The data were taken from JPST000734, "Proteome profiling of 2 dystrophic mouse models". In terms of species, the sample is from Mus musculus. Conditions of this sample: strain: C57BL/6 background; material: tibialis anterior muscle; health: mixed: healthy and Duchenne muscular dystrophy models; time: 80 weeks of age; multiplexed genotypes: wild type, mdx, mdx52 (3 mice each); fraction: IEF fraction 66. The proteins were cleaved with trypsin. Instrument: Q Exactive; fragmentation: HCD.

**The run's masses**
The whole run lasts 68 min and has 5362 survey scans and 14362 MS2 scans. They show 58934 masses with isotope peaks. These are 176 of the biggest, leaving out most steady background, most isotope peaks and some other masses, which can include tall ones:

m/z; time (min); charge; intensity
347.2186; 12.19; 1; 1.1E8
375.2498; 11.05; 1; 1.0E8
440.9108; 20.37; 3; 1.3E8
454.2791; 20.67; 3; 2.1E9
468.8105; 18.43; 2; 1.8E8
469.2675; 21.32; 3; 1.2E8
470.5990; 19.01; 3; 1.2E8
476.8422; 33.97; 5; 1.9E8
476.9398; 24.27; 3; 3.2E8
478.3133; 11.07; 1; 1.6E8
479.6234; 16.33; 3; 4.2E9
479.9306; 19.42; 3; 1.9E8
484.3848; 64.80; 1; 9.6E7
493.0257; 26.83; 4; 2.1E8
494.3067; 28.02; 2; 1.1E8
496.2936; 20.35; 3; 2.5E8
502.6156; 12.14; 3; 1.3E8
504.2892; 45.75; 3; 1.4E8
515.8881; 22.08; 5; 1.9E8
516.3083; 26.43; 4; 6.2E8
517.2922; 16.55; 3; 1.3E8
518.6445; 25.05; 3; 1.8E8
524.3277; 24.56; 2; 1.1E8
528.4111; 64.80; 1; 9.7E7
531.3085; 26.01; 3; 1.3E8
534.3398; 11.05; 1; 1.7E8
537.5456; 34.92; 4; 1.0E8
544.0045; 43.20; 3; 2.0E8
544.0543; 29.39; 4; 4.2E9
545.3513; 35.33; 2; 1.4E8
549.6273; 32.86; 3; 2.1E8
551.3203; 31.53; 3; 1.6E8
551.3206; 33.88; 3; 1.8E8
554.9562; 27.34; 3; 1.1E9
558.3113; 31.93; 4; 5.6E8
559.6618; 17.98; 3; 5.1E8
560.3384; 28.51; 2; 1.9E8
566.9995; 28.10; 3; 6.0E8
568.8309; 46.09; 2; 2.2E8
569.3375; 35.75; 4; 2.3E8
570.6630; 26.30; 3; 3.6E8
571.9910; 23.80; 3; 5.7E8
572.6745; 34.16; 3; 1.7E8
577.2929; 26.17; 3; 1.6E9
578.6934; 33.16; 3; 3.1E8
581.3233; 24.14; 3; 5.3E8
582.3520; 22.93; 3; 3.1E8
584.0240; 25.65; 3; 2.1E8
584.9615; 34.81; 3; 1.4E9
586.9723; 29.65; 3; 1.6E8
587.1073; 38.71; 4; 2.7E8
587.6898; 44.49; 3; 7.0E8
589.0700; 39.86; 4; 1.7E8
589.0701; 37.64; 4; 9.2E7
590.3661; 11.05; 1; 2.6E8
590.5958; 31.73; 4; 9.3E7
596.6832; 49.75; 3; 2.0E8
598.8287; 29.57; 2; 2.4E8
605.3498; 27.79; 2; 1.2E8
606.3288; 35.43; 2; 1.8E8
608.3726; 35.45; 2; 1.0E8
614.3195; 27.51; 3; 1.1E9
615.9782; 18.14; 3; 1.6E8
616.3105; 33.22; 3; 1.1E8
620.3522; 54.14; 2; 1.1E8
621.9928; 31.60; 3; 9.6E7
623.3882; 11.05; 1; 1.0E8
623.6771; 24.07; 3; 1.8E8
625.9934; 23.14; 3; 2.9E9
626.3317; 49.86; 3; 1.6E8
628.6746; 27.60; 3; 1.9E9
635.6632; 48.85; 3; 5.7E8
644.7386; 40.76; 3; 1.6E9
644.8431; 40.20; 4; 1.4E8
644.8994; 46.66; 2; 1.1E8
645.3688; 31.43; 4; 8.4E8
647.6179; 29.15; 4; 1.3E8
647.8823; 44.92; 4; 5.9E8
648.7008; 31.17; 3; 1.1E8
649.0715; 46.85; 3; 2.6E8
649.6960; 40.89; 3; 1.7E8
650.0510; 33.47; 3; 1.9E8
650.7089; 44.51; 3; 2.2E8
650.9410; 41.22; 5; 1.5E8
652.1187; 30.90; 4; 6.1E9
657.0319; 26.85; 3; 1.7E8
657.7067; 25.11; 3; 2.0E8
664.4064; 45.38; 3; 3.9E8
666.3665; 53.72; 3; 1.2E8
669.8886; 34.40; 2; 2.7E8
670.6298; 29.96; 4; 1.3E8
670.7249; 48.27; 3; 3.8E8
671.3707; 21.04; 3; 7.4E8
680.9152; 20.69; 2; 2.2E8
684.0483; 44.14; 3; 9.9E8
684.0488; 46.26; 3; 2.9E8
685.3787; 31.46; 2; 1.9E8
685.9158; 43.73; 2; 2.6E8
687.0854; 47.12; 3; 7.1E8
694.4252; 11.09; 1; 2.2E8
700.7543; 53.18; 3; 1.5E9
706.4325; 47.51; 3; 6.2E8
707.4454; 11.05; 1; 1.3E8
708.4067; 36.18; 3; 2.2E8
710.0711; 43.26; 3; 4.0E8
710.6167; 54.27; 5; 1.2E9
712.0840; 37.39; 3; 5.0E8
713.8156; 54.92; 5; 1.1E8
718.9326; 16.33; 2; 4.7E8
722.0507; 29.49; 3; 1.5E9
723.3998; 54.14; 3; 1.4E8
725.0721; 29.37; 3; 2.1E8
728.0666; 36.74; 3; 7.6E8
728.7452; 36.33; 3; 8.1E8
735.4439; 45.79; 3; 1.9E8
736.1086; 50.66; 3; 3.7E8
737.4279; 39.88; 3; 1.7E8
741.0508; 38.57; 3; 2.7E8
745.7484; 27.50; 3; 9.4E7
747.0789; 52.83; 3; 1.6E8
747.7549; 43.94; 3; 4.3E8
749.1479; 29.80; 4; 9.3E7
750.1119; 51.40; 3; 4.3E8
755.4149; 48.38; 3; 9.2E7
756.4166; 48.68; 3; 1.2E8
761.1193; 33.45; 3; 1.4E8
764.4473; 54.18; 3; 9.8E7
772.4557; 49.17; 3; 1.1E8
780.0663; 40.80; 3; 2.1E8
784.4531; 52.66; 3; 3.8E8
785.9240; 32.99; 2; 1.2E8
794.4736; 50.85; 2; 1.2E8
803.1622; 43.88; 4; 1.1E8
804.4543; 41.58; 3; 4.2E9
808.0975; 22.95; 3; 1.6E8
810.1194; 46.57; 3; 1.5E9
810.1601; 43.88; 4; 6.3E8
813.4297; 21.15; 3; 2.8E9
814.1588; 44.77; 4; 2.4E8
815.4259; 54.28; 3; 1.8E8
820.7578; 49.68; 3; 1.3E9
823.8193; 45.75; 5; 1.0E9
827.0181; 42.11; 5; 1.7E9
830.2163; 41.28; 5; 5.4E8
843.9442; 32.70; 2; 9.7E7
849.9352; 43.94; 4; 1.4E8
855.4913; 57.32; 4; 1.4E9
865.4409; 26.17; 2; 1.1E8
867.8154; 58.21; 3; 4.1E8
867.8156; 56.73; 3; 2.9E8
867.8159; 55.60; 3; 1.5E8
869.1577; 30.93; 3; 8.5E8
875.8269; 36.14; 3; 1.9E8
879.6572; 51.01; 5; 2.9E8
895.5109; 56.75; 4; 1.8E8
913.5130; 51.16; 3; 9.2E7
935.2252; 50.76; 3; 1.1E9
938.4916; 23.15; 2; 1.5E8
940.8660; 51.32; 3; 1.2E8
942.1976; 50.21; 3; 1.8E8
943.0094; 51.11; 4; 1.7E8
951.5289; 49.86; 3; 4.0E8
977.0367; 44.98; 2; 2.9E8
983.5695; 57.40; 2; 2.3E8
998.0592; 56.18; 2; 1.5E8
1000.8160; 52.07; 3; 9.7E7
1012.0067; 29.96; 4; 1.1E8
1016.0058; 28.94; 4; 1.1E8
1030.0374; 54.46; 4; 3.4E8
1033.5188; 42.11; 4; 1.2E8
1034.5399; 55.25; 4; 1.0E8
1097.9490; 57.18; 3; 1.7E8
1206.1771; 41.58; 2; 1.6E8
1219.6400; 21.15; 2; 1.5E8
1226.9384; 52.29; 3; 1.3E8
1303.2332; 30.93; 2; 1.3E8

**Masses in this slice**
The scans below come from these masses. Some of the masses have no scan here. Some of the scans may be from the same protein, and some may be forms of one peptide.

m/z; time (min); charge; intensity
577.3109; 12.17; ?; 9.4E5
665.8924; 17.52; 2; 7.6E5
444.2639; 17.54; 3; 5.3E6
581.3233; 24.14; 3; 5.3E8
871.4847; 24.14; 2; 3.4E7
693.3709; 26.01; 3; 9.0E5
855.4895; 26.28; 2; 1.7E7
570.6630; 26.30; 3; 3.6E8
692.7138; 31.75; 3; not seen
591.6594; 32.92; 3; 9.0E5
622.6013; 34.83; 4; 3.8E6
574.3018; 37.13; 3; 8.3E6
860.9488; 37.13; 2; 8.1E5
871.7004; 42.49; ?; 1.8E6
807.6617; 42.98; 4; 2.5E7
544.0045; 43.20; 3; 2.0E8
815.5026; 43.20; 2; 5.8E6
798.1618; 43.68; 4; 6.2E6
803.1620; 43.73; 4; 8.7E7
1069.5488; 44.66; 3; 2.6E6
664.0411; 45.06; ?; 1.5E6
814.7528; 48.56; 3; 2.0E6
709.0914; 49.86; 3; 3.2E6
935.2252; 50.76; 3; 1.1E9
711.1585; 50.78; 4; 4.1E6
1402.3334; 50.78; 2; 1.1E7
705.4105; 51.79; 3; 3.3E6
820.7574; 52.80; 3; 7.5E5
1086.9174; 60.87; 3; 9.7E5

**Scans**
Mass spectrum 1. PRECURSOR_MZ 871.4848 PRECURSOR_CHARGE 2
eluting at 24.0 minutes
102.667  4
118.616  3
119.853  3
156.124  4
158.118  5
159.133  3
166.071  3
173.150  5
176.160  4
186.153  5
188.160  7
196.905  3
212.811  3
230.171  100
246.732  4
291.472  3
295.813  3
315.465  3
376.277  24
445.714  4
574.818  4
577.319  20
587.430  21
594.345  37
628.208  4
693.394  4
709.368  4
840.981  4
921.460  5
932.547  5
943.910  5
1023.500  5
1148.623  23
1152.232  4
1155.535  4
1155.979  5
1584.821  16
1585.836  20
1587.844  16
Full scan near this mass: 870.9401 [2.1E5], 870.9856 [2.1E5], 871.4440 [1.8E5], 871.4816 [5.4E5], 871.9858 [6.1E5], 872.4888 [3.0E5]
Ions assigned: 376.277: y1 +K(+229.16), 594.345: y2 +W(+31.99), 709.368: y3 +D, 1155.535: y7, 587.430: b1 +(+229.16)-K(+229.16), 932.547: b4 +SEE, 1148.623: b6 +TD, 574.818: b6^2+, 577.319: y2-17, 921.460: y5-18, 230.171: intact tag
Possible sequences:
1) (+229.16)-K(+229.16)SEETDW(+31.99)K(+229.16) | 90%

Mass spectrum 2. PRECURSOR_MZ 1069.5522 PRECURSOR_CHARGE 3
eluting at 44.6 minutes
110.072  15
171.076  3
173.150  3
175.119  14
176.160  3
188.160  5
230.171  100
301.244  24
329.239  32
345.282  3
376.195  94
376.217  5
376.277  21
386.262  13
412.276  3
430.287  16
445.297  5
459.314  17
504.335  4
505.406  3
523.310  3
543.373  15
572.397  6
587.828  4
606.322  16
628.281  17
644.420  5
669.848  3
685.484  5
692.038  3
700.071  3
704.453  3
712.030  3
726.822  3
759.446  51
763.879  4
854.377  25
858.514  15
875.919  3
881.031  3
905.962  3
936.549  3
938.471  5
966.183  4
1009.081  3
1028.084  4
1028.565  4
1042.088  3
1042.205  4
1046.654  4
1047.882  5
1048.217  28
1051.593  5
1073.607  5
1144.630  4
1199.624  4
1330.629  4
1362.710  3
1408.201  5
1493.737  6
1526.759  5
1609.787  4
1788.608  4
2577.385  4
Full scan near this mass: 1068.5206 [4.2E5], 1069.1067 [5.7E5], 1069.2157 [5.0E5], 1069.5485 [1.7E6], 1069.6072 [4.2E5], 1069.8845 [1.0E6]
Ions assigned: 175.119: y1 +R, 376.195: y4 +GGS, 628.281: y6 +HD, 854.377: y8 +PE, 606.322: y9^2+ +K(+229.16), 1526.759: y11 +WE, 763.879: y11^2+, 329.239: b1 +(+229.16)-V, 430.287: b2 +T, 543.373: b3 +L, 644.420: b4 +T, 759.446: b5 +D, 858.514: b6 +V, 1073.607: b8 +SQ, 1609.787: y12-64, 412.276: b2-18, 301.244: a1, 1047.882: prec-64^3+, 110.072: imm(H), 230.171: intact tag, 1048.217: prec-64^3+ iso1
Possible sequences:
1) (+229.16)-VTLTDVSQTSASLM(+15.99)WEK(+229.16)PEHDGGSR as its M+1 isotope | 99%

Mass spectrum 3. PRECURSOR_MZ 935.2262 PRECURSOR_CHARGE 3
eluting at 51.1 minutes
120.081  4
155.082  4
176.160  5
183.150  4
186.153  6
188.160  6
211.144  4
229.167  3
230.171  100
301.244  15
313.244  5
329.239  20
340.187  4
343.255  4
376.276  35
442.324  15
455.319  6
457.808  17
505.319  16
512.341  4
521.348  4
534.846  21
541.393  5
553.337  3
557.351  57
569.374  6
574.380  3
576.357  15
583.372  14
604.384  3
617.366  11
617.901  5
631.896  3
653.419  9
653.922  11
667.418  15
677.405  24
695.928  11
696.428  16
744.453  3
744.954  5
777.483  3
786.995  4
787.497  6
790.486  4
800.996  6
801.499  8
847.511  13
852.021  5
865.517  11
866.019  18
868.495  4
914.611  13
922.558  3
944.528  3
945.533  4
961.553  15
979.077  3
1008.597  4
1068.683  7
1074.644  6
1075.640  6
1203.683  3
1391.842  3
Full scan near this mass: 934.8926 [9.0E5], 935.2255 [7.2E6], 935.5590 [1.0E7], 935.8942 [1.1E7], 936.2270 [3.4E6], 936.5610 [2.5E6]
Ions assigned: 376.276: y1 +K(+229.16), 505.319: y2 +E, 576.357: y3 +A, 677.405: y4 +T, 790.486: y5 +L, 847.511: y6 +G, 961.553: y7 +N, 1074.644: y8 +I, 1203.683: y9 +E, 868.495: y15^2+, 945.533: y17^2+ +PG, 329.239: b1 +(+229.16)-V, 442.324: b2 +L, 557.351: b3 +D, 914.611: b4 +K(+229.16), 457.808: b4^2+, 1068.683: b6 +PG, 534.846: b6^2+, 583.372: b7^2+ +P, 631.896: b8^2+ +P, 667.418: b9^2+ +A, 695.928: b10^2+ +G, 744.453: b11^2+ +P, 800.996: b12^2+ +L, 865.517: b13^2+ +E, 979.077: b15^2+ +IN, 944.528: y7-17, 301.244: a1, 155.082: internal PG, 183.150: internal PL-28, 211.144: internal PL, 340.187: internal PLE, 455.319: internal K(+229.16)P, 512.341: internal K(+229.16)PG, 230.171: intact tag, 696.428: b10^2+ iso1, 744.954: b11^2+ iso1, 801.499: b12^2+ iso1, 866.019: b13^2+ iso1, 1075.640: y8 iso1
Possible sequences:
1) (+229.16)-VLDK(+229.16)PGPPAGPLEINGLTAEK(+229.16) | 99%

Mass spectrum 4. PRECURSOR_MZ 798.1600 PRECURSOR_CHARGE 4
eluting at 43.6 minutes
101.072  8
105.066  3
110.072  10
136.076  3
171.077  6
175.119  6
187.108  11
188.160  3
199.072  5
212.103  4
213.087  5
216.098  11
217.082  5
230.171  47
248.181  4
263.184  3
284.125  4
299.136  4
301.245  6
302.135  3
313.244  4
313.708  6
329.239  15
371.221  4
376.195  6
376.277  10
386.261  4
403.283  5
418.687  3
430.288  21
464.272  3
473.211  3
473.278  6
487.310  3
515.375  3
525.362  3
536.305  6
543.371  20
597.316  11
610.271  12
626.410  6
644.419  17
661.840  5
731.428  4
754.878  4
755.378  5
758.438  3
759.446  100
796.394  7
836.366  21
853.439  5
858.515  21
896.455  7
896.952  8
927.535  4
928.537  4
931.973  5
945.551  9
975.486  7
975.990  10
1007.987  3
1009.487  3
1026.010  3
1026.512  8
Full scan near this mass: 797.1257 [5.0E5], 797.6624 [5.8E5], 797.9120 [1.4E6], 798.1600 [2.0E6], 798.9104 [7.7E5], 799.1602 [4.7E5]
Ions assigned: 175.119: y1 +R, 376.195: y4 +GGS, 329.239: b1 +(+229.16)-V, 430.288: b2 +T, 543.371: b3 +L, 644.419: b4 +T, 759.446: b5 +D, 858.515: b6 +V, 945.551: b7 +S, 473.211: y5-18, 610.271: y6-18, 836.366: y8-18, 418.687: y8-18^2+, 597.316: y9-18^2+, 661.840: y10-18^2+, 754.878: y11-18^2+, 525.362: b3-18, 626.410: b4-18, 927.535: b7-18, 301.245: a1, 515.375: a3, 187.108: internal VS, 199.072: internal TD-18, 216.098: internal SQ, 217.082: internal TD, 284.125: internal DVS-18, 302.135: internal DVS, 487.310: internal EK(+229.16), 101.072: imm(Q), 110.072: imm(H), 230.171: intact tag, 755.378: y11-18^2+ iso1, 928.537: b7-18 iso1
Possible sequences:
1) (+229.16)-VTLTDVSQTSASLMWEK(+229.16)PEHDGGSR | 90%

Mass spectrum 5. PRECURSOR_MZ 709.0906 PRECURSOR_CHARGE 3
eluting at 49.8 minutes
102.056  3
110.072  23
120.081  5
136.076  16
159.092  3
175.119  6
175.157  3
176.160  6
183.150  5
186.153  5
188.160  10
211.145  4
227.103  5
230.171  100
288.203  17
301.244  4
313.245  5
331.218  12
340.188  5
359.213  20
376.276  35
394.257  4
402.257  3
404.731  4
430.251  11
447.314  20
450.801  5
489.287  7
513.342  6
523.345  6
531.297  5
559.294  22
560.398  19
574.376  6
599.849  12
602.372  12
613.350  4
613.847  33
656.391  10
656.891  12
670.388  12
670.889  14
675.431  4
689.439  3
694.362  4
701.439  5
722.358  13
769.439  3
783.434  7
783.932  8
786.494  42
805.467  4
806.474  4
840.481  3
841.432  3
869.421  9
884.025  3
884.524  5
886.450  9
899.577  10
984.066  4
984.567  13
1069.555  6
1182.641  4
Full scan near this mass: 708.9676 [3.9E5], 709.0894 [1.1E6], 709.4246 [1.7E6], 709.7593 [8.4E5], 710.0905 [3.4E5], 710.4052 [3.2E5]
Ions assigned: 376.276: y1 +K(+229.16), 447.314: y2 +A, 560.398: y3 +L, 689.439: y4 +E, 786.494: y5 +P, 899.577: y6 +L, 884.025: y11^2+, 359.213: b1 +(+229.16)-E, 430.251: b2 +A, 559.294: b3 +E, 722.358: b4 +Y, 869.421: b5 +F, 613.847: b6^2+ +K(+229.16), 670.388: b7^2+ +L, 783.434: b9^2+ +PE, 331.218: a1, 402.257: a2, 531.297: a3, 694.362: a4, 841.432: a5, 183.150: internal LP-28, 211.145: internal LP, 227.103: internal PE, 340.188: internal LPE, 102.056: imm(E), 120.081: imm(F), 136.076: imm(Y), 230.171: intact tag, 670.889: b7^2+ iso1, 783.932: b9^2+ iso1, 884.524: y11^2+ iso1
Possible sequences:
1) (+229.16)-EAEYFK(+229.16)LPELAK(+229.16) | 99%

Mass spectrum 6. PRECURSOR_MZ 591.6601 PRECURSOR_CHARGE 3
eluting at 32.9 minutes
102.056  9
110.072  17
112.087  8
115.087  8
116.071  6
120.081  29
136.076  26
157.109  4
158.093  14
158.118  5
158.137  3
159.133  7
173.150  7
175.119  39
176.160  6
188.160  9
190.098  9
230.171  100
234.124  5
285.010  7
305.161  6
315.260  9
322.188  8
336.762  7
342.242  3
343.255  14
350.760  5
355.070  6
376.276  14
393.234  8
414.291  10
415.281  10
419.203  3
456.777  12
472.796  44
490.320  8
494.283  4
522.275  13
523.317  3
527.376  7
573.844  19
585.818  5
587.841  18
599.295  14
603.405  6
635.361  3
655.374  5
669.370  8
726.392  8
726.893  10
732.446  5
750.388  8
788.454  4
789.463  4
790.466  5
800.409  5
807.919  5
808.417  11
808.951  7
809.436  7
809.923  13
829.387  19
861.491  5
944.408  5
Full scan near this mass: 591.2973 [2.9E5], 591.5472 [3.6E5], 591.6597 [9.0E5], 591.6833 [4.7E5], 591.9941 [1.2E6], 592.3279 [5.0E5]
Ions assigned: 175.119: y1 +R, 322.188: y2 +F, 599.295: y4 +YN, 829.387: y6 +TE, 944.408: y7 +N(+0.98), 343.255: b1 +(+229.16)-L, 350.760: b2^2+ +K(+229.16), 415.281: b3^2+ +E, 472.796: b4^2+ +N(+0.98), 523.317: b5^2+ +T, 587.841: b6^2+ +E, 669.370: b7^2+ +Y, 726.392: b8^2+ +N, 157.109: y1-18, 158.093: y1-17, 305.161: y2-17, 419.203: y3-17, 342.242: b2-17^2+, 315.260: a1, 102.056: imm(E), 112.087: imm(R-17), 120.081: imm(F), 136.076: imm(Y), 230.171: intact tag, 726.893: b8^2+ iso1
Possible sequences:
1) (+229.16)-LK(+229.16)EN(+0.98)TEYNFR | 99%

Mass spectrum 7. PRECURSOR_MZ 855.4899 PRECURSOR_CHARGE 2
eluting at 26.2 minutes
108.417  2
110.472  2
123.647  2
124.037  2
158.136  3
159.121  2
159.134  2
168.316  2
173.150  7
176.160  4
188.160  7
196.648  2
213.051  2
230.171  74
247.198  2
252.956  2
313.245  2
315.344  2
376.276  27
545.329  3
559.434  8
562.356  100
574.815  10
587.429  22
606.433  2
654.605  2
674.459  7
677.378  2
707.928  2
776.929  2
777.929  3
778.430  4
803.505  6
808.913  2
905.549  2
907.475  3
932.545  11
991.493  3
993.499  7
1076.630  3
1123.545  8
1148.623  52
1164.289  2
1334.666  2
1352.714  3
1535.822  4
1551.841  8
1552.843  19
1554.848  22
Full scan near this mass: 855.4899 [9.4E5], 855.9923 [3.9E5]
Compared with scan 1, the neutral mass is about 31.99 Da lighter. Shared peaks include scan 1's b1, b4, b6, b6^2+ and y1. Shifted by that mass: that scan's y2 to 562.356, y3 to 677.378, y7 to 1123.545.
Ions assigned: 376.276: y1 +K(+229.16), 562.356: y2 +W, 677.378: y3 +D, 778.430: y4 +T, 907.475: y5 +E, 1123.545: y7 +SE, 587.429: b1 +(+229.16)-K(+229.16), 674.459: b2 +S, 803.505: b3 +E, 932.545: b4 +E, 1148.623: b6 +TD, 574.815: b6^2+, 545.329: y2-17, 559.434: a1, 230.171: intact tag
Possible sequences:
1) (+229.16)-K(+229.16)SEETDWK(+229.16) | 99%

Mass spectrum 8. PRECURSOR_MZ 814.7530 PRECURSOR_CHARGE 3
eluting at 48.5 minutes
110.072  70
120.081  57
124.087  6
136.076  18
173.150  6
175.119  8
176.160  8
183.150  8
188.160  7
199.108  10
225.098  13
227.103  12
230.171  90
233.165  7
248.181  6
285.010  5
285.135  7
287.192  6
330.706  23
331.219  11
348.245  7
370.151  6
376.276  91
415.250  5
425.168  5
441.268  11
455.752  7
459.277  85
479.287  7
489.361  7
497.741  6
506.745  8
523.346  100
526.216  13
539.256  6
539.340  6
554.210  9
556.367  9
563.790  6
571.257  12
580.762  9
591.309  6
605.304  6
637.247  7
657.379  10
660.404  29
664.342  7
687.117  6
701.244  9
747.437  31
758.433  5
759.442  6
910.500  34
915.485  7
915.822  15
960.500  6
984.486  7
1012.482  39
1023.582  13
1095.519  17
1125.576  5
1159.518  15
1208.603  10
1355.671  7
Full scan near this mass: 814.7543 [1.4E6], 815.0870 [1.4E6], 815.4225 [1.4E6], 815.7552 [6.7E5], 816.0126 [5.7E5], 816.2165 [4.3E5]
Ions assigned: 376.276: y1 +K(+229.16), 523.346: y2 +F, 660.404: y3 +H, 330.706: y3^2+, 747.437: y4 +S, 910.500: y5 +Y, 455.752: y5^2+, 1023.582: y6 +I, 331.219: b1 +(+229.16)-T, 459.277: b2 +Q, 657.379: b4 +PT, 1012.482: b7 +D(-18.01)EE, 1159.518: b8 +M(+15.99), 441.268: b2-18, 1095.519: b8-64, 1208.603: b9-64, 1355.671: b10-64, 984.486: a7, 199.108: internal PT, 225.098: internal SH, 285.135: internal HF, 425.168: internal PTD(-18.01)E, 554.210: internal PTD(-18.01)EE, 701.244: internal PTD(-18.01)EEM(+15.99), 110.072: imm(H), 120.081: imm(F), 136.076: imm(Y), 230.171: intact tag
Possible sequences:
1) (+229.16)-TQPTD(-18.01)EEM(+15.99)LFIYSHFK(+229.16) | 65%
2) (+229.16)-TQPTDEE(-18.01)M(+15.99)LFIYSHFK(+229.16) | 10%
3) (+229.16)-TQPTDE(-18.01)EM(+15.99)LFIYSHFK(+229.16) | 10%
Positional isomers that this scan does not fully resolve.

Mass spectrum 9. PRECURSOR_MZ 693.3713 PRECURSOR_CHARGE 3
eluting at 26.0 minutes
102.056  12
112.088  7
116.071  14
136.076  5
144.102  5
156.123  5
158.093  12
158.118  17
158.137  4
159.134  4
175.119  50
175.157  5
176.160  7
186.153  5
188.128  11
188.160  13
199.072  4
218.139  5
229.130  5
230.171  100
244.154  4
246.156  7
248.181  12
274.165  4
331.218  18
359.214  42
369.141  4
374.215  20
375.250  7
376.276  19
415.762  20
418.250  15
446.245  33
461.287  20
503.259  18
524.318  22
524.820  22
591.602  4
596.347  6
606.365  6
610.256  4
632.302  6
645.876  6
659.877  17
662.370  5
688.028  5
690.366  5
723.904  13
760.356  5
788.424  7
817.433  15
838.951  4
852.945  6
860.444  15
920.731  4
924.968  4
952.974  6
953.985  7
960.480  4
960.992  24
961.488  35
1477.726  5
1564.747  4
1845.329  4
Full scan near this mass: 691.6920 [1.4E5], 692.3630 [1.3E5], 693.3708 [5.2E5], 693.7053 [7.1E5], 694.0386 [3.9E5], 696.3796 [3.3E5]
Ions assigned: 175.119: y1 +R, 246.156: y2 +A, 374.215: y3 +Q, 503.259: y4 +E, 632.302: y5 +E, 760.356: y6 +Q, 860.444: y12^2+, 359.214: b1 +(+229.16)-E, 446.245: b2 +S, 690.366: b4 +PF, 524.318: b5^2+ +K(+229.16), 659.877: b7^2+ +E(+14.02)Q, 723.904: b8^2+ +Q, 788.424: b9^2+ +E, 852.945: b10^2+ +E, 158.093: y1-17, 229.130: y2-17, 331.218: a1, 418.250: a2, 662.370: a4, 102.056: imm(E), 112.088: imm(R-17), 230.171: intact tag, 524.820: b5^2+ iso1
Possible sequences:
1) (+229.16)-ESPFK(+229.16)E(+14.02)QQEEQAR | 90%

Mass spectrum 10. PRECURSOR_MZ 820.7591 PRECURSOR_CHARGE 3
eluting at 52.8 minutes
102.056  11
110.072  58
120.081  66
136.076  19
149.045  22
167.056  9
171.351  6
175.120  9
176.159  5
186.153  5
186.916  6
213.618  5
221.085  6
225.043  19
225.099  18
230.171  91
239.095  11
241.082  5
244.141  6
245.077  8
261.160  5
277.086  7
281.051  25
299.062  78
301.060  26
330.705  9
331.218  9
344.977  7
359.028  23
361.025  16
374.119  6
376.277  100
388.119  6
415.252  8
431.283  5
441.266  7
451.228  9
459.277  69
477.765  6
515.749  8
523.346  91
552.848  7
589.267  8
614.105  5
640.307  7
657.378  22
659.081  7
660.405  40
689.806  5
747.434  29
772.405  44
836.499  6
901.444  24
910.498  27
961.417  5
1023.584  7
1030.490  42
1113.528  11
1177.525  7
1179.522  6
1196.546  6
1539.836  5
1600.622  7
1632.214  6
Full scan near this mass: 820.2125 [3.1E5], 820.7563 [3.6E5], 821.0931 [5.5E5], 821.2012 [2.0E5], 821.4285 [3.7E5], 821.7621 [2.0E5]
Ions assigned: 376.277: y1 +K(+229.16), 523.346: y2 +F, 660.405: y3 +H, 330.705: y3^2+, 747.434: y4 +S, 910.498: y5 +Y, 1023.584: y6 +I, 331.218: b1 +(+229.16)-T, 459.277: b2 +Q, 657.378: b4 +PT, 772.405: b5 +D, 901.444: b6 +E, 1030.490: b7 +E, 1177.525: b8 +M(+15.99), 441.266: b2-18, 1113.528: b8-64, 431.283: a2, 225.099: internal SH, 245.077: internal DE, 261.160: internal LF, 277.086: internal EM(+15.99), 374.119: internal DEE, 102.056: imm(E), 110.072: imm(H), 120.081: imm(F), 136.076: imm(Y), 230.171: intact tag
Possible sequences:
1) (+229.16)-TQPTDEEM(+15.99)LFIYSHFK(+229.16) | 99%

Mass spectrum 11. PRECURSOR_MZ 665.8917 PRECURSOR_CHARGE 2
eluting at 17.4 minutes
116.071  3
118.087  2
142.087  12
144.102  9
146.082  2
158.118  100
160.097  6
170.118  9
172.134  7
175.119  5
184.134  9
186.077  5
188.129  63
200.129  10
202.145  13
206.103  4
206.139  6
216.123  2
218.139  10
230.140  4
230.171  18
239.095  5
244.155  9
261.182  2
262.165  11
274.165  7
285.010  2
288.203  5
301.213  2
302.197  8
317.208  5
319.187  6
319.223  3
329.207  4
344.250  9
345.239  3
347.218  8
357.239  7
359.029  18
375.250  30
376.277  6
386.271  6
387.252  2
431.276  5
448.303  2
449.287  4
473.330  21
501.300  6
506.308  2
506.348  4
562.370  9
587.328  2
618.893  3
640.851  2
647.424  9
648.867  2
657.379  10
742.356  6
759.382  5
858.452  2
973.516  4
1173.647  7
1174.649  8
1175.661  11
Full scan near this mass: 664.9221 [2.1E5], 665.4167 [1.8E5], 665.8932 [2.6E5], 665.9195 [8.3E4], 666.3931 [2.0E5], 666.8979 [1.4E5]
Ions assigned: 376.277: y1 +K(+229.16), 473.330: y2 +P, 386.271: b1 +(+229.16)-R, 501.300: b2 +D, 759.382: b4 +EE, 858.452: b5 +V, 742.356: b4-17, 657.379: prec-17^2+, 230.171: intact tag
Possible sequences:
1) (+229.16)-RDEEVPK(+229.16) | 90%

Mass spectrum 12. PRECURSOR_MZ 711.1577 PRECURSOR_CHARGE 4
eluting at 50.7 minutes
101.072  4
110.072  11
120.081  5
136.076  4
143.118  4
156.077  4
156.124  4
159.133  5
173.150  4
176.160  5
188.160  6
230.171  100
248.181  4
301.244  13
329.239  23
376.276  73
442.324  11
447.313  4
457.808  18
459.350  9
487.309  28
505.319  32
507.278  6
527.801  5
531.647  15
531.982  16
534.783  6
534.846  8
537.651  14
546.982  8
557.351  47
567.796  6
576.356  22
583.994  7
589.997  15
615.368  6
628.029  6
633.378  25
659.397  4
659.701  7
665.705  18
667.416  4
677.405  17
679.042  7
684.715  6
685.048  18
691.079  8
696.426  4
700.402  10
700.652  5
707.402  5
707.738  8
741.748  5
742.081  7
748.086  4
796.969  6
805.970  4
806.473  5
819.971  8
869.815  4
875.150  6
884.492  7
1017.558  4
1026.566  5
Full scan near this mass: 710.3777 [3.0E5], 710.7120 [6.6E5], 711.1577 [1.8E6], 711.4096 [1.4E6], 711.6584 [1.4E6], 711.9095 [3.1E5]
Ions assigned: none
Possible sequences: unidentified

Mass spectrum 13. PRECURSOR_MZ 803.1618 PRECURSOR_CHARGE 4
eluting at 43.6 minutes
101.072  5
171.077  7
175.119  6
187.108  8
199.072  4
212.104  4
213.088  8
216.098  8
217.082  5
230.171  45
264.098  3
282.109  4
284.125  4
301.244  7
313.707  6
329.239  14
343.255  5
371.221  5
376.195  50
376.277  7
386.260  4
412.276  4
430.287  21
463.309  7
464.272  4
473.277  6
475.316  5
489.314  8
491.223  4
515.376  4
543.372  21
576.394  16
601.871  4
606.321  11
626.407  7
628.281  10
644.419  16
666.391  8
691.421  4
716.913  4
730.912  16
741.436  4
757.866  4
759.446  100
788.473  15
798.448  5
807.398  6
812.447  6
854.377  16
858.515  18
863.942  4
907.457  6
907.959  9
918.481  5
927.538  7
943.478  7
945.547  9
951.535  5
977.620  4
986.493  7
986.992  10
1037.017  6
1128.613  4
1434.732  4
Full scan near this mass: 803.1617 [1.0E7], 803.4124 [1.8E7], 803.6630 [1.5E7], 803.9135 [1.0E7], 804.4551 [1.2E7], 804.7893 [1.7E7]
Relative to scan 4, this peptide measures about 20.01 Da heavier. Recurring here: scan 4's b2, b3, b4, b5, b6, b7, y1 and y4.
Ions assigned: 175.119: y1 +R, 376.195: y4 +GGS, 491.223: y5 +D, 628.281: y6 +H, 854.377: y8 +PE, 606.321: y9^2+ +K(+229.16), 329.239: b1 +(+229.16)-V, 430.287: b2 +T, 543.372: b3 +L, 644.419: b4 +T, 759.446: b5 +D, 858.515: b6 +V, 945.547: b7 +S, 412.276: b2-18, 626.407: b4-18, 741.436: b5-18, 927.538: b7-18, 301.244: a1, 515.376: a3, 187.108: internal VS, 199.072: internal TD-18, 216.098: internal SQ, 217.082: internal TD, 101.072: imm(Q), 230.171: intact tag
Possible sequences:
1) (+229.16)-VTLTDVSQTSASLM(+15.99)W(+3.99)EK(+229.16)PEHDGGSR | 80%

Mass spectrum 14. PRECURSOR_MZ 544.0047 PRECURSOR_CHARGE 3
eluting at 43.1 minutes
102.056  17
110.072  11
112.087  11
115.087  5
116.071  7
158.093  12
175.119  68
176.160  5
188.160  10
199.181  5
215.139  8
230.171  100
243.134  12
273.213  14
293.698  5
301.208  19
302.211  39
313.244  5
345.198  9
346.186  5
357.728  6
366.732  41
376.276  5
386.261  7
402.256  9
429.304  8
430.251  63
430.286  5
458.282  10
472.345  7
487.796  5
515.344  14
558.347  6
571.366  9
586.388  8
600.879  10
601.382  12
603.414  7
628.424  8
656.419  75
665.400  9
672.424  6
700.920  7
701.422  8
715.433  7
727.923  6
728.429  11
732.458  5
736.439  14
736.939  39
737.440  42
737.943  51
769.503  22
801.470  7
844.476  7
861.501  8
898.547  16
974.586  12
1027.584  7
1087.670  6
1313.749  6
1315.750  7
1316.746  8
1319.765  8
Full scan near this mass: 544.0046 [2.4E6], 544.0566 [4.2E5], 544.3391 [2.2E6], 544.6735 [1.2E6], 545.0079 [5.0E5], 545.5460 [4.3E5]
Ions assigned: 175.119: y1 +R, 603.414: y3 +AK(+229.16), 302.211: y3^2+, 732.458: y4 +E, 366.732: y4^2+, 861.501: y5 +E, 974.586: y6 +L, 487.796: y6^2+, 1087.670: y7 +L, 600.879: y8^2+ +L, 665.400: y9^2+ +E, 301.208: b1 +(+229.16)-A, 430.251: b2 +E, 656.419: b4 +LL, 769.503: b5 +L, 898.547: b6 +E, 1027.584: b7 +E, 158.093: y1-17, 586.388: y3-17, 293.698: y3-17^2+, 715.433: y4-17, 357.728: y4-18^2+, 844.476: y5-17, 273.213: a1, 402.256: a2, 515.344: a3, 628.424: a4, 215.139: internal EL-28, 243.134: internal EL, 429.304: internal AK(+229.16), 558.347: internal EAK(+229.16), 102.056: imm(E), 112.087: imm(R-17), 230.171: intact tag, 601.382: y8^2+ iso1
Possible sequences:
1) (+229.16)-AELLLEEAK(+229.16)R | 99%

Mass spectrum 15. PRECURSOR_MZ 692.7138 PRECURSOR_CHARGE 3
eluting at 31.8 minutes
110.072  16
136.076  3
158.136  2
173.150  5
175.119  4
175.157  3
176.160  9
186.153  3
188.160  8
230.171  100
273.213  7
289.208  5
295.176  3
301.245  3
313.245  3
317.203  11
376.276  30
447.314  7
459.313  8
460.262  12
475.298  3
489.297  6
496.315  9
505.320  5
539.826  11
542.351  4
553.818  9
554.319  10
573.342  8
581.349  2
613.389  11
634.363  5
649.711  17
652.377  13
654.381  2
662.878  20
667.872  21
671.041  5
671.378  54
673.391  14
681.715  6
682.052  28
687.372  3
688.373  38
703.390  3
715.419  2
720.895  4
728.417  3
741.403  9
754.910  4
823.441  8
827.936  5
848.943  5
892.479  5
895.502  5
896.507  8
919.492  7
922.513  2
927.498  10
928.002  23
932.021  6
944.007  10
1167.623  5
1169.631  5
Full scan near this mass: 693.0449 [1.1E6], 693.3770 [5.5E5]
Ions assigned: 376.276: y1 +K(+229.16), 505.320: y2 +E, 634.363: y3 +E, 496.315: y4^2+ +K(+229.16), 539.826: y5^2+ +S, 317.203: b1 +(+229.16)-S, 460.262: b2 +E(+14.02), 573.342: b3 +L, 688.373: b4 +D, 289.208: a1, 671.378: prec-64^3+, 703.390: internal SK(+229.16)EE, 136.076: imm(Y), 230.171: intact tag
Possible sequences:
1) (+229.16)-SE(+14.02)LDYM(+15.99)SK(+229.16)EEK(+229.16) | 90%

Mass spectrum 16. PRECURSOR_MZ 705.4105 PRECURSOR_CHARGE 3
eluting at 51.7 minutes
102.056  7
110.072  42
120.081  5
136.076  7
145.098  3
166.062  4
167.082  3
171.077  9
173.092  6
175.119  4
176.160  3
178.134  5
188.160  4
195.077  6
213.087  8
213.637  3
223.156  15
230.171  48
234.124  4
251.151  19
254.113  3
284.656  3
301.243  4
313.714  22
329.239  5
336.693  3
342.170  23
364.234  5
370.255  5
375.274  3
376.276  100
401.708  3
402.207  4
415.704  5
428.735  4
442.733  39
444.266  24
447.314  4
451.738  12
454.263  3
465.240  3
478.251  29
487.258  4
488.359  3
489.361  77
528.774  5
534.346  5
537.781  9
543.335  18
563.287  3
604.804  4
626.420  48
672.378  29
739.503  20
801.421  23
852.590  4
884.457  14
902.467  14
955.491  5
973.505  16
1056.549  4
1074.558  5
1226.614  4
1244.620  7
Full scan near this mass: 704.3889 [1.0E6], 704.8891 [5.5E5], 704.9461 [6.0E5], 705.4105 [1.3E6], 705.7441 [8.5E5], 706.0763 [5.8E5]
Ions assigned: 376.276: y1 +K(+229.16), 489.361: y2 +I, 626.420: y3 +H, 313.714: y3^2+, 739.503: y4 +L, 370.255: y4^2+, 852.590: y5 +I, 329.239: b1 +(+229.16)-V, 444.266: b2 +N(+0.98), 543.335: b3 +V, 672.378: b4 +E, 801.421: b5 +E, 902.467: b6 +T, 973.505: b7 +A, 1074.558: b8 +T, 884.457: b6-18, 955.491: b7-18, 1056.549: b8-18, 1244.620: b10-18, 301.243: a1, 145.098: internal TA-28, 173.092: internal TA, 223.156: internal LH-28, 251.151: internal LH, 364.234: internal ILH, 102.056: imm(E), 110.072: imm(H), 230.171: intact tag
Possible sequences:
1) (+229.16)-VN(+0.98)VEETATSTILHIK(+229.16) | 99%

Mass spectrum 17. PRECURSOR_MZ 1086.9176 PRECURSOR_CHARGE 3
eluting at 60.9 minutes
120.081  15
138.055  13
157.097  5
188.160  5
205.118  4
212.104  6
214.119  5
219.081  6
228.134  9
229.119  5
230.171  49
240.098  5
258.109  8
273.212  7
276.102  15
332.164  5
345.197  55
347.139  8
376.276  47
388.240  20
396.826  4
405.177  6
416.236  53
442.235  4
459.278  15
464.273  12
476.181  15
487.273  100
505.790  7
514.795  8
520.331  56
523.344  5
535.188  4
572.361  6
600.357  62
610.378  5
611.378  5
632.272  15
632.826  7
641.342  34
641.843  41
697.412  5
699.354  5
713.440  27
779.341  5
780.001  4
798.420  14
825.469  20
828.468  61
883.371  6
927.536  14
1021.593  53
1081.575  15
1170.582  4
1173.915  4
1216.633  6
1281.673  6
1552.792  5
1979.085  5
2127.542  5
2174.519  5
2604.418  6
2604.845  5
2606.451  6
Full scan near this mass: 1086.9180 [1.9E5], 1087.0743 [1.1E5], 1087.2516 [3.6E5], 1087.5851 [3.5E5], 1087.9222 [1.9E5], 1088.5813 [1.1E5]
Ions assigned: 376.276: y1 +K(+229.16), 520.331: y3 +SG, 798.420: y5 +YD, 1281.673: y9, 641.342: y9^2+, 345.197: b1 +(+229.16)-D, 416.236: b2 +A, 487.273: b3 +A, 600.357: b4 +I, 713.440: b5 +I, 828.468: b6 +D, 927.536: b7 +V, 632.826: y9-17^2+, 388.240: a2, 459.278: a3, 572.361: a4, 214.119: internal NV, 229.119: internal ID, 120.081: imm(F), 230.171: intact tag, 641.843: y9^2+ iso1
Possible sequences:
1) (+229.16)-DAAIIDVTSSFTSLVLDNVNRYDSGK(+229.16) | 90%

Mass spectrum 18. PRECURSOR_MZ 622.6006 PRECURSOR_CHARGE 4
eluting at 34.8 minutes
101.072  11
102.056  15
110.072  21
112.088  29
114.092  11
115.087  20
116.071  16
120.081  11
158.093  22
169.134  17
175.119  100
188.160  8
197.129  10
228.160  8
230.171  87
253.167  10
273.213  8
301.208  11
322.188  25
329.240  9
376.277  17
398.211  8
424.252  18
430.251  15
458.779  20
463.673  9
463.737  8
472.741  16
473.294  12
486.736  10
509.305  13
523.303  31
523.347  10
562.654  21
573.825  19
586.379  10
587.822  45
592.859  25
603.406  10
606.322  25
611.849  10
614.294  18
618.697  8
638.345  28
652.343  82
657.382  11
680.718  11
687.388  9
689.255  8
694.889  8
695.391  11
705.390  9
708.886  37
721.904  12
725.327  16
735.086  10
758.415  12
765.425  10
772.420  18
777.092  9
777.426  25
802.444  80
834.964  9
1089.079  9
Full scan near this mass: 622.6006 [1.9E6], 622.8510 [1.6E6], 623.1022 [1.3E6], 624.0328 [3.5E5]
Ions assigned: 175.119: y1 +R, 606.322: y5, 705.390: y6 +V, 802.444: y7 +P, 592.859: y10^2+ +LLR, 657.382: y11^2+ +E, 721.904: y12^2+ +E, 301.208: b1 +(+229.16)-A, 430.251: b2 +E, 458.779: b4^2+ +K(+229.16)E, 523.303: b5^2+ +E, 587.822: b6^2+ +E, 652.343: b7^2+ +E, 708.886: b8^2+ +L, 765.425: b9^2+ +L, 562.654: b10^3+ +R, 695.391: b14^3+, 158.093: y1-17, 777.426: y13-18^2+, 834.964: b10-17^2+, 273.213: a1, 169.134: internal PV-28, 197.129: internal PV, 101.072: imm(Q), 102.056: imm(E), 112.088: imm(R-17), 230.171: intact tag
Possible sequences:
1) (+229.16)-AEK(+229.16)EEEELLRPVTTTQR | 99%

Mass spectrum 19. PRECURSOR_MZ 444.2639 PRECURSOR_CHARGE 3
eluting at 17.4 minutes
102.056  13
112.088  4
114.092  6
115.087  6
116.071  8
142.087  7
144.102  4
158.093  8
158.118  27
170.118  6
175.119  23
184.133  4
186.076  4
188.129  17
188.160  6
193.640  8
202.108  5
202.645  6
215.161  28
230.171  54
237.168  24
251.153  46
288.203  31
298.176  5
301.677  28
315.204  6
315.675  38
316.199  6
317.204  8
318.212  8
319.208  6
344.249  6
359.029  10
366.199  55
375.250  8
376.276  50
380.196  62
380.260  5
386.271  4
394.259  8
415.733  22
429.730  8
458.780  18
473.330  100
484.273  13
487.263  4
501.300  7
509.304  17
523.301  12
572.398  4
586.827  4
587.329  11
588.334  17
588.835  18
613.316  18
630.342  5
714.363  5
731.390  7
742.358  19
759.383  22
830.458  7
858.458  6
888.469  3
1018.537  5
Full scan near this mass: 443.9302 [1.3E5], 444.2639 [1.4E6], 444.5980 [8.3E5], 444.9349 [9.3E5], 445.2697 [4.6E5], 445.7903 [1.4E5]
Same neutral mass as scan 11, in a different charge state and at about the same time. Recurring here: that scan's b1, b2, b4, b5, y1 and y2.
Ions assigned: 376.276: y1 +K(+229.16), 473.330: y2 +P, 237.168: y2^2+, 572.398: y3 +V, 386.271: b1 +(+229.16)-R, 193.640: b1^2+, 501.300: b2 +D, 251.153: b2^2+, 630.342: b3 +E, 315.675: b3^2+, 759.383: b4 +E, 380.196: b4^2+, 858.458: b5 +V, 429.730: b5^2+, 484.273: b2-17, 613.316: b3-17, 742.358: b4-17, 731.390: a4, 830.458: a5, 102.056: imm(E), 112.088: imm(R-17), 230.171: intact tag
Possible sequences:
1) (+229.16)-RDEEVPK(+229.16) | 98%

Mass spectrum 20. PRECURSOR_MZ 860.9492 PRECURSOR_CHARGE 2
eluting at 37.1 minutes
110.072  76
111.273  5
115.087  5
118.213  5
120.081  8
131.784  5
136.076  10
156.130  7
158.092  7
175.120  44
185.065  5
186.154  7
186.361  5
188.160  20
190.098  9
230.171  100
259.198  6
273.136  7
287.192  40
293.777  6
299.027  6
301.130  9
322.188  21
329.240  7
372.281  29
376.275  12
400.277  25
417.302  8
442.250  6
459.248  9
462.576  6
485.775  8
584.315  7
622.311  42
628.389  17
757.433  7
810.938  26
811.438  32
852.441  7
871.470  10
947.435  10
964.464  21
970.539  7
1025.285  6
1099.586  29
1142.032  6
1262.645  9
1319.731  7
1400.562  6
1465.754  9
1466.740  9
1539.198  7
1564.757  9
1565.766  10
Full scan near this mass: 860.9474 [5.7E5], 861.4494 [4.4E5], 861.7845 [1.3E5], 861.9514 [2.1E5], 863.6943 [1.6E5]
Ions assigned: 175.120: y1 +R, 322.188: y2 +F, 459.248: y3 +H, 622.311: y4 +Y, 964.464: y7 +NVE, 287.192: b1 +(+229.16)-G, 400.277: b2 +L, 628.389: b3 +K(+100.02), 757.433: b4 +E, 871.470: b5 +N, 970.539: b6 +V, 485.775: b6^2+, 1099.586: b7 +E, 1262.645: b8 +Y, 158.092: y1-17, 947.435: y7-17, 259.198: a1, 372.281: a2, 852.441: prec-17^2+, 273.136: internal YH-28, 301.130: internal YH, 110.072: imm(H), 120.081: imm(F), 136.076: imm(Y), 230.171: intact tag
Possible sequences:
1) (+229.16)-GLK(+100.02)ENVEYHFR | 90%

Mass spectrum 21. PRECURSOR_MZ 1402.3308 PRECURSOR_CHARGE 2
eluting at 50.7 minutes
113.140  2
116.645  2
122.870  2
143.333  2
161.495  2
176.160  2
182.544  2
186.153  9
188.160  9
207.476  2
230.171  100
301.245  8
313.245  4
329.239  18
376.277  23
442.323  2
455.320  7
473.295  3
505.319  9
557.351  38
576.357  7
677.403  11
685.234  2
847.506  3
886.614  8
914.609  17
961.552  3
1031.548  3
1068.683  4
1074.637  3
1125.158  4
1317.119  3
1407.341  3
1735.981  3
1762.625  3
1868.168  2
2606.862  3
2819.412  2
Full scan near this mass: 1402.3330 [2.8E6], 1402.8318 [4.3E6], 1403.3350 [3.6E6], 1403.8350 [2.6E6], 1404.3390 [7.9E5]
The same neutral mass as scan 3, at another charge and at about the same time. Shared peaks include scan 3's b6, y1, y2, y3, y4, y6, y7 and y8.
Ions assigned: 376.277: y1 +K(+229.16), 505.319: y2 +E, 576.357: y3 +A, 677.403: y4 +T, 847.506: y6 +GL, 961.552: y7 +N, 1074.637: y8 +I, 1735.981: y15, 329.239: b1 +(+229.16)-V, 442.323: b2 +L, 557.351: b3 +D, 914.609: b4 +K(+229.16), 1068.683: b6 +PG, 301.245: a1, 886.614: a4, 455.320: internal K(+229.16)P, 473.295: internal DK(+229.16), 230.171: intact tag
Possible sequences:
1) (+229.16)-VLDK(+229.16)PGPPAGPLEINGLTAEK(+229.16) | 99%

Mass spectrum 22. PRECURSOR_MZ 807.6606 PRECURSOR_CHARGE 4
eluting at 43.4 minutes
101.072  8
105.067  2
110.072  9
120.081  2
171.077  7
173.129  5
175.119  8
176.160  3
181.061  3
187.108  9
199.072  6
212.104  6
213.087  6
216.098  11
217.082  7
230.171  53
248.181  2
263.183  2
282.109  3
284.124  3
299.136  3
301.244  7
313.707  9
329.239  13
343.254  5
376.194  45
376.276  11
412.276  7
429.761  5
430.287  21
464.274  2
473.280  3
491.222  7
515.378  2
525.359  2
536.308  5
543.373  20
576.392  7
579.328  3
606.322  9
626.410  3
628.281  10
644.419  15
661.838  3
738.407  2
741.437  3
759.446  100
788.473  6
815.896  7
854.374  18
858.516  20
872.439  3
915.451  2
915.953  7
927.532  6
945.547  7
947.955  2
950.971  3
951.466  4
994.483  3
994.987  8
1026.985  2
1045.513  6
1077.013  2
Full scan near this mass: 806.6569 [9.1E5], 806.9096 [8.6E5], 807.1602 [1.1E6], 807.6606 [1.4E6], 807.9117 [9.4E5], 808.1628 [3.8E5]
Relative to scan 4, this peptide measures about 38.00 Da heavier. Shared peaks include scan 4's b2, b3, b4, b5, b6, b7, y1 and y4.
Ions assigned: 175.119: y1 +R, 376.194: y4 +GGS, 491.222: y5 +D, 628.281: y6 +H, 854.374: y8 +PE, 606.322: y9^2+ +K(+229.16), 329.239: b1 +(+229.16)-V, 430.287: b2 +T, 543.373: b3 +L, 644.419: b4 +T, 759.446: b5 +D, 858.516: b6 +V, 945.547: b7 +S, 412.276: b2-18, 525.359: b3-18, 626.410: b4-18, 741.437: b5-18, 927.532: b7-18, 301.244: a1, 515.378: a3, 187.108: internal VS, 199.072: internal TD-18, 216.098: internal SQ, 217.082: internal TD, 101.072: imm(Q), 110.072: imm(H), 230.171: intact tag
Possible sequences:
1) (+229.16)-VTLTDVSQTSASLM(+15.99)WEK(+229.16)PEHDGGSR, carrying a sodium ion in place of a proton (+21.982 Da) at an undetermined site | 75%
2) (+229.16)-VTLTDVSQTSASLMW(+15.99)EK(+229.16)PEHDGGSR plus a sodium ion in place of a proton (+21.982 Da), site not determined | 15%
Positional isomers that this scan does not fully resolve.

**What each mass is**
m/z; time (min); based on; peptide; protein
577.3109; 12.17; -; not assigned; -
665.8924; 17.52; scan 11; (+229.16)-RDEEVPK(+229.16); Ttn
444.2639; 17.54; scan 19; (+229.16)-RDEEVPK(+229.16); Ttn
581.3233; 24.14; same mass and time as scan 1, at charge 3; (+229.16)-K(+229.16)SEETDW(+31.99)K(+229.16); Ttn
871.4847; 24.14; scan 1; (+229.16)-K(+229.16)SEETDW(+31.99)K(+229.16); Ttn
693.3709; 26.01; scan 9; (+229.16)-ESPFK(+229.16)E(+14.02)QQEEQAR; Lamb1
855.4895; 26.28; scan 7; (+229.16)-K(+229.16)SEETDWK(+229.16); Ttn
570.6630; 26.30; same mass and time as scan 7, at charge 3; (+229.16)-K(+229.16)SEETDWK(+229.16); Ttn
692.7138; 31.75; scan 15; (+229.16)-SE(+14.02)LDYM(+15.99)SK(+229.16)EEK(+229.16); Ttn
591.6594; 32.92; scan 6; (+229.16)-LK(+229.16)EN(+0.98)TEYNFR; Ttn
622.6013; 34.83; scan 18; (+229.16)-AEK(+229.16)EEEELLRPVTTTQR; Ttn
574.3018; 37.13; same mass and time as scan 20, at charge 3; (+229.16)-GLK(+100.02)ENVEYHFR; Ttn
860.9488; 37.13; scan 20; (+229.16)-GLK(+100.02)ENVEYHFR; Ttn
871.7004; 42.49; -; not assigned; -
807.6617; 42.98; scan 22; (+229.16)-VTLTDVSQTSASLM(+15.99)WEK(+229.16)PEHDGGSR plus a sodium ion in place of a proton (+21.982 Da), site not determined (site uncertain); Ttn
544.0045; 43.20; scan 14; (+229.16)-AELLLEEAK(+229.16)R; Lamb1
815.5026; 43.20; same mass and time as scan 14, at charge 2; (+229.16)-AELLLEEAK(+229.16)R; Lamb1
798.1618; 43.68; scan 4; (+229.16)-VTLTDVSQTSASLMWEK(+229.16)PEHDGGSR; Ttn
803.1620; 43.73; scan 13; (+229.16)-VTLTDVSQTSASLM(+15.99)W(+3.99)EK(+229.16)PEHDGGSR (uncertain); Ttn, if the peptide is right
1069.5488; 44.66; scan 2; (+229.16)-VTLTDVSQTSASLM(+15.99)WEK(+229.16)PEHDGGSR as its M+1 isotope; Ttn
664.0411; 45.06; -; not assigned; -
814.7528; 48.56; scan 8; (+229.16)-TQPTD(-18.01)EEM(+15.99)LFIYSHFK(+229.16) (site uncertain); Dbi
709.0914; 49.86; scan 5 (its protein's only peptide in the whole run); (+229.16)-EAEYFK(+229.16)LPELAK(+229.16); Kctd12b (rests on one peptide)
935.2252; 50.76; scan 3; (+229.16)-VLDK(+229.16)PGPPAGPLEINGLTAEK(+229.16); Ttn
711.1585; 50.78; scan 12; not assigned; -
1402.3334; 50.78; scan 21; (+229.16)-VLDK(+229.16)PGPPAGPLEINGLTAEK(+229.16); Ttn
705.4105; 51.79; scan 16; (+229.16)-VN(+0.98)VEETATSTILHIK(+229.16); Ttn
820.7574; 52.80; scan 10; (+229.16)-TQPTDEEM(+15.99)LFIYSHFK(+229.16); Dbi
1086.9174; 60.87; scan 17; (+229.16)-DAAIIDVTSSFTSLVLDNVNRYDSGK(+229.16); Ttn

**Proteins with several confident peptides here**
- Scans 1, 2, 3, 4, 6, 7, 11, 15, 16, 17, 18, 19, 20, 21 and 22: 10 peptides of Titin (Ttn, A2ASS6). These scans cover residues 24774-24799, 26008-26032, 26147-26161, 26857-26866, 27668-27688, 27913-27920, 32080-32090, 33987-34003, 34009-34019 and 34265-34271 of its 35213 residues. Scan 13 may belong here too.
- Scans 9 and 14: 2 peptides of Laminin subunit beta-1 (Lamb1, P02469). These scans cover residues 1364-1376 and 1571-1580 of its 1786 residues.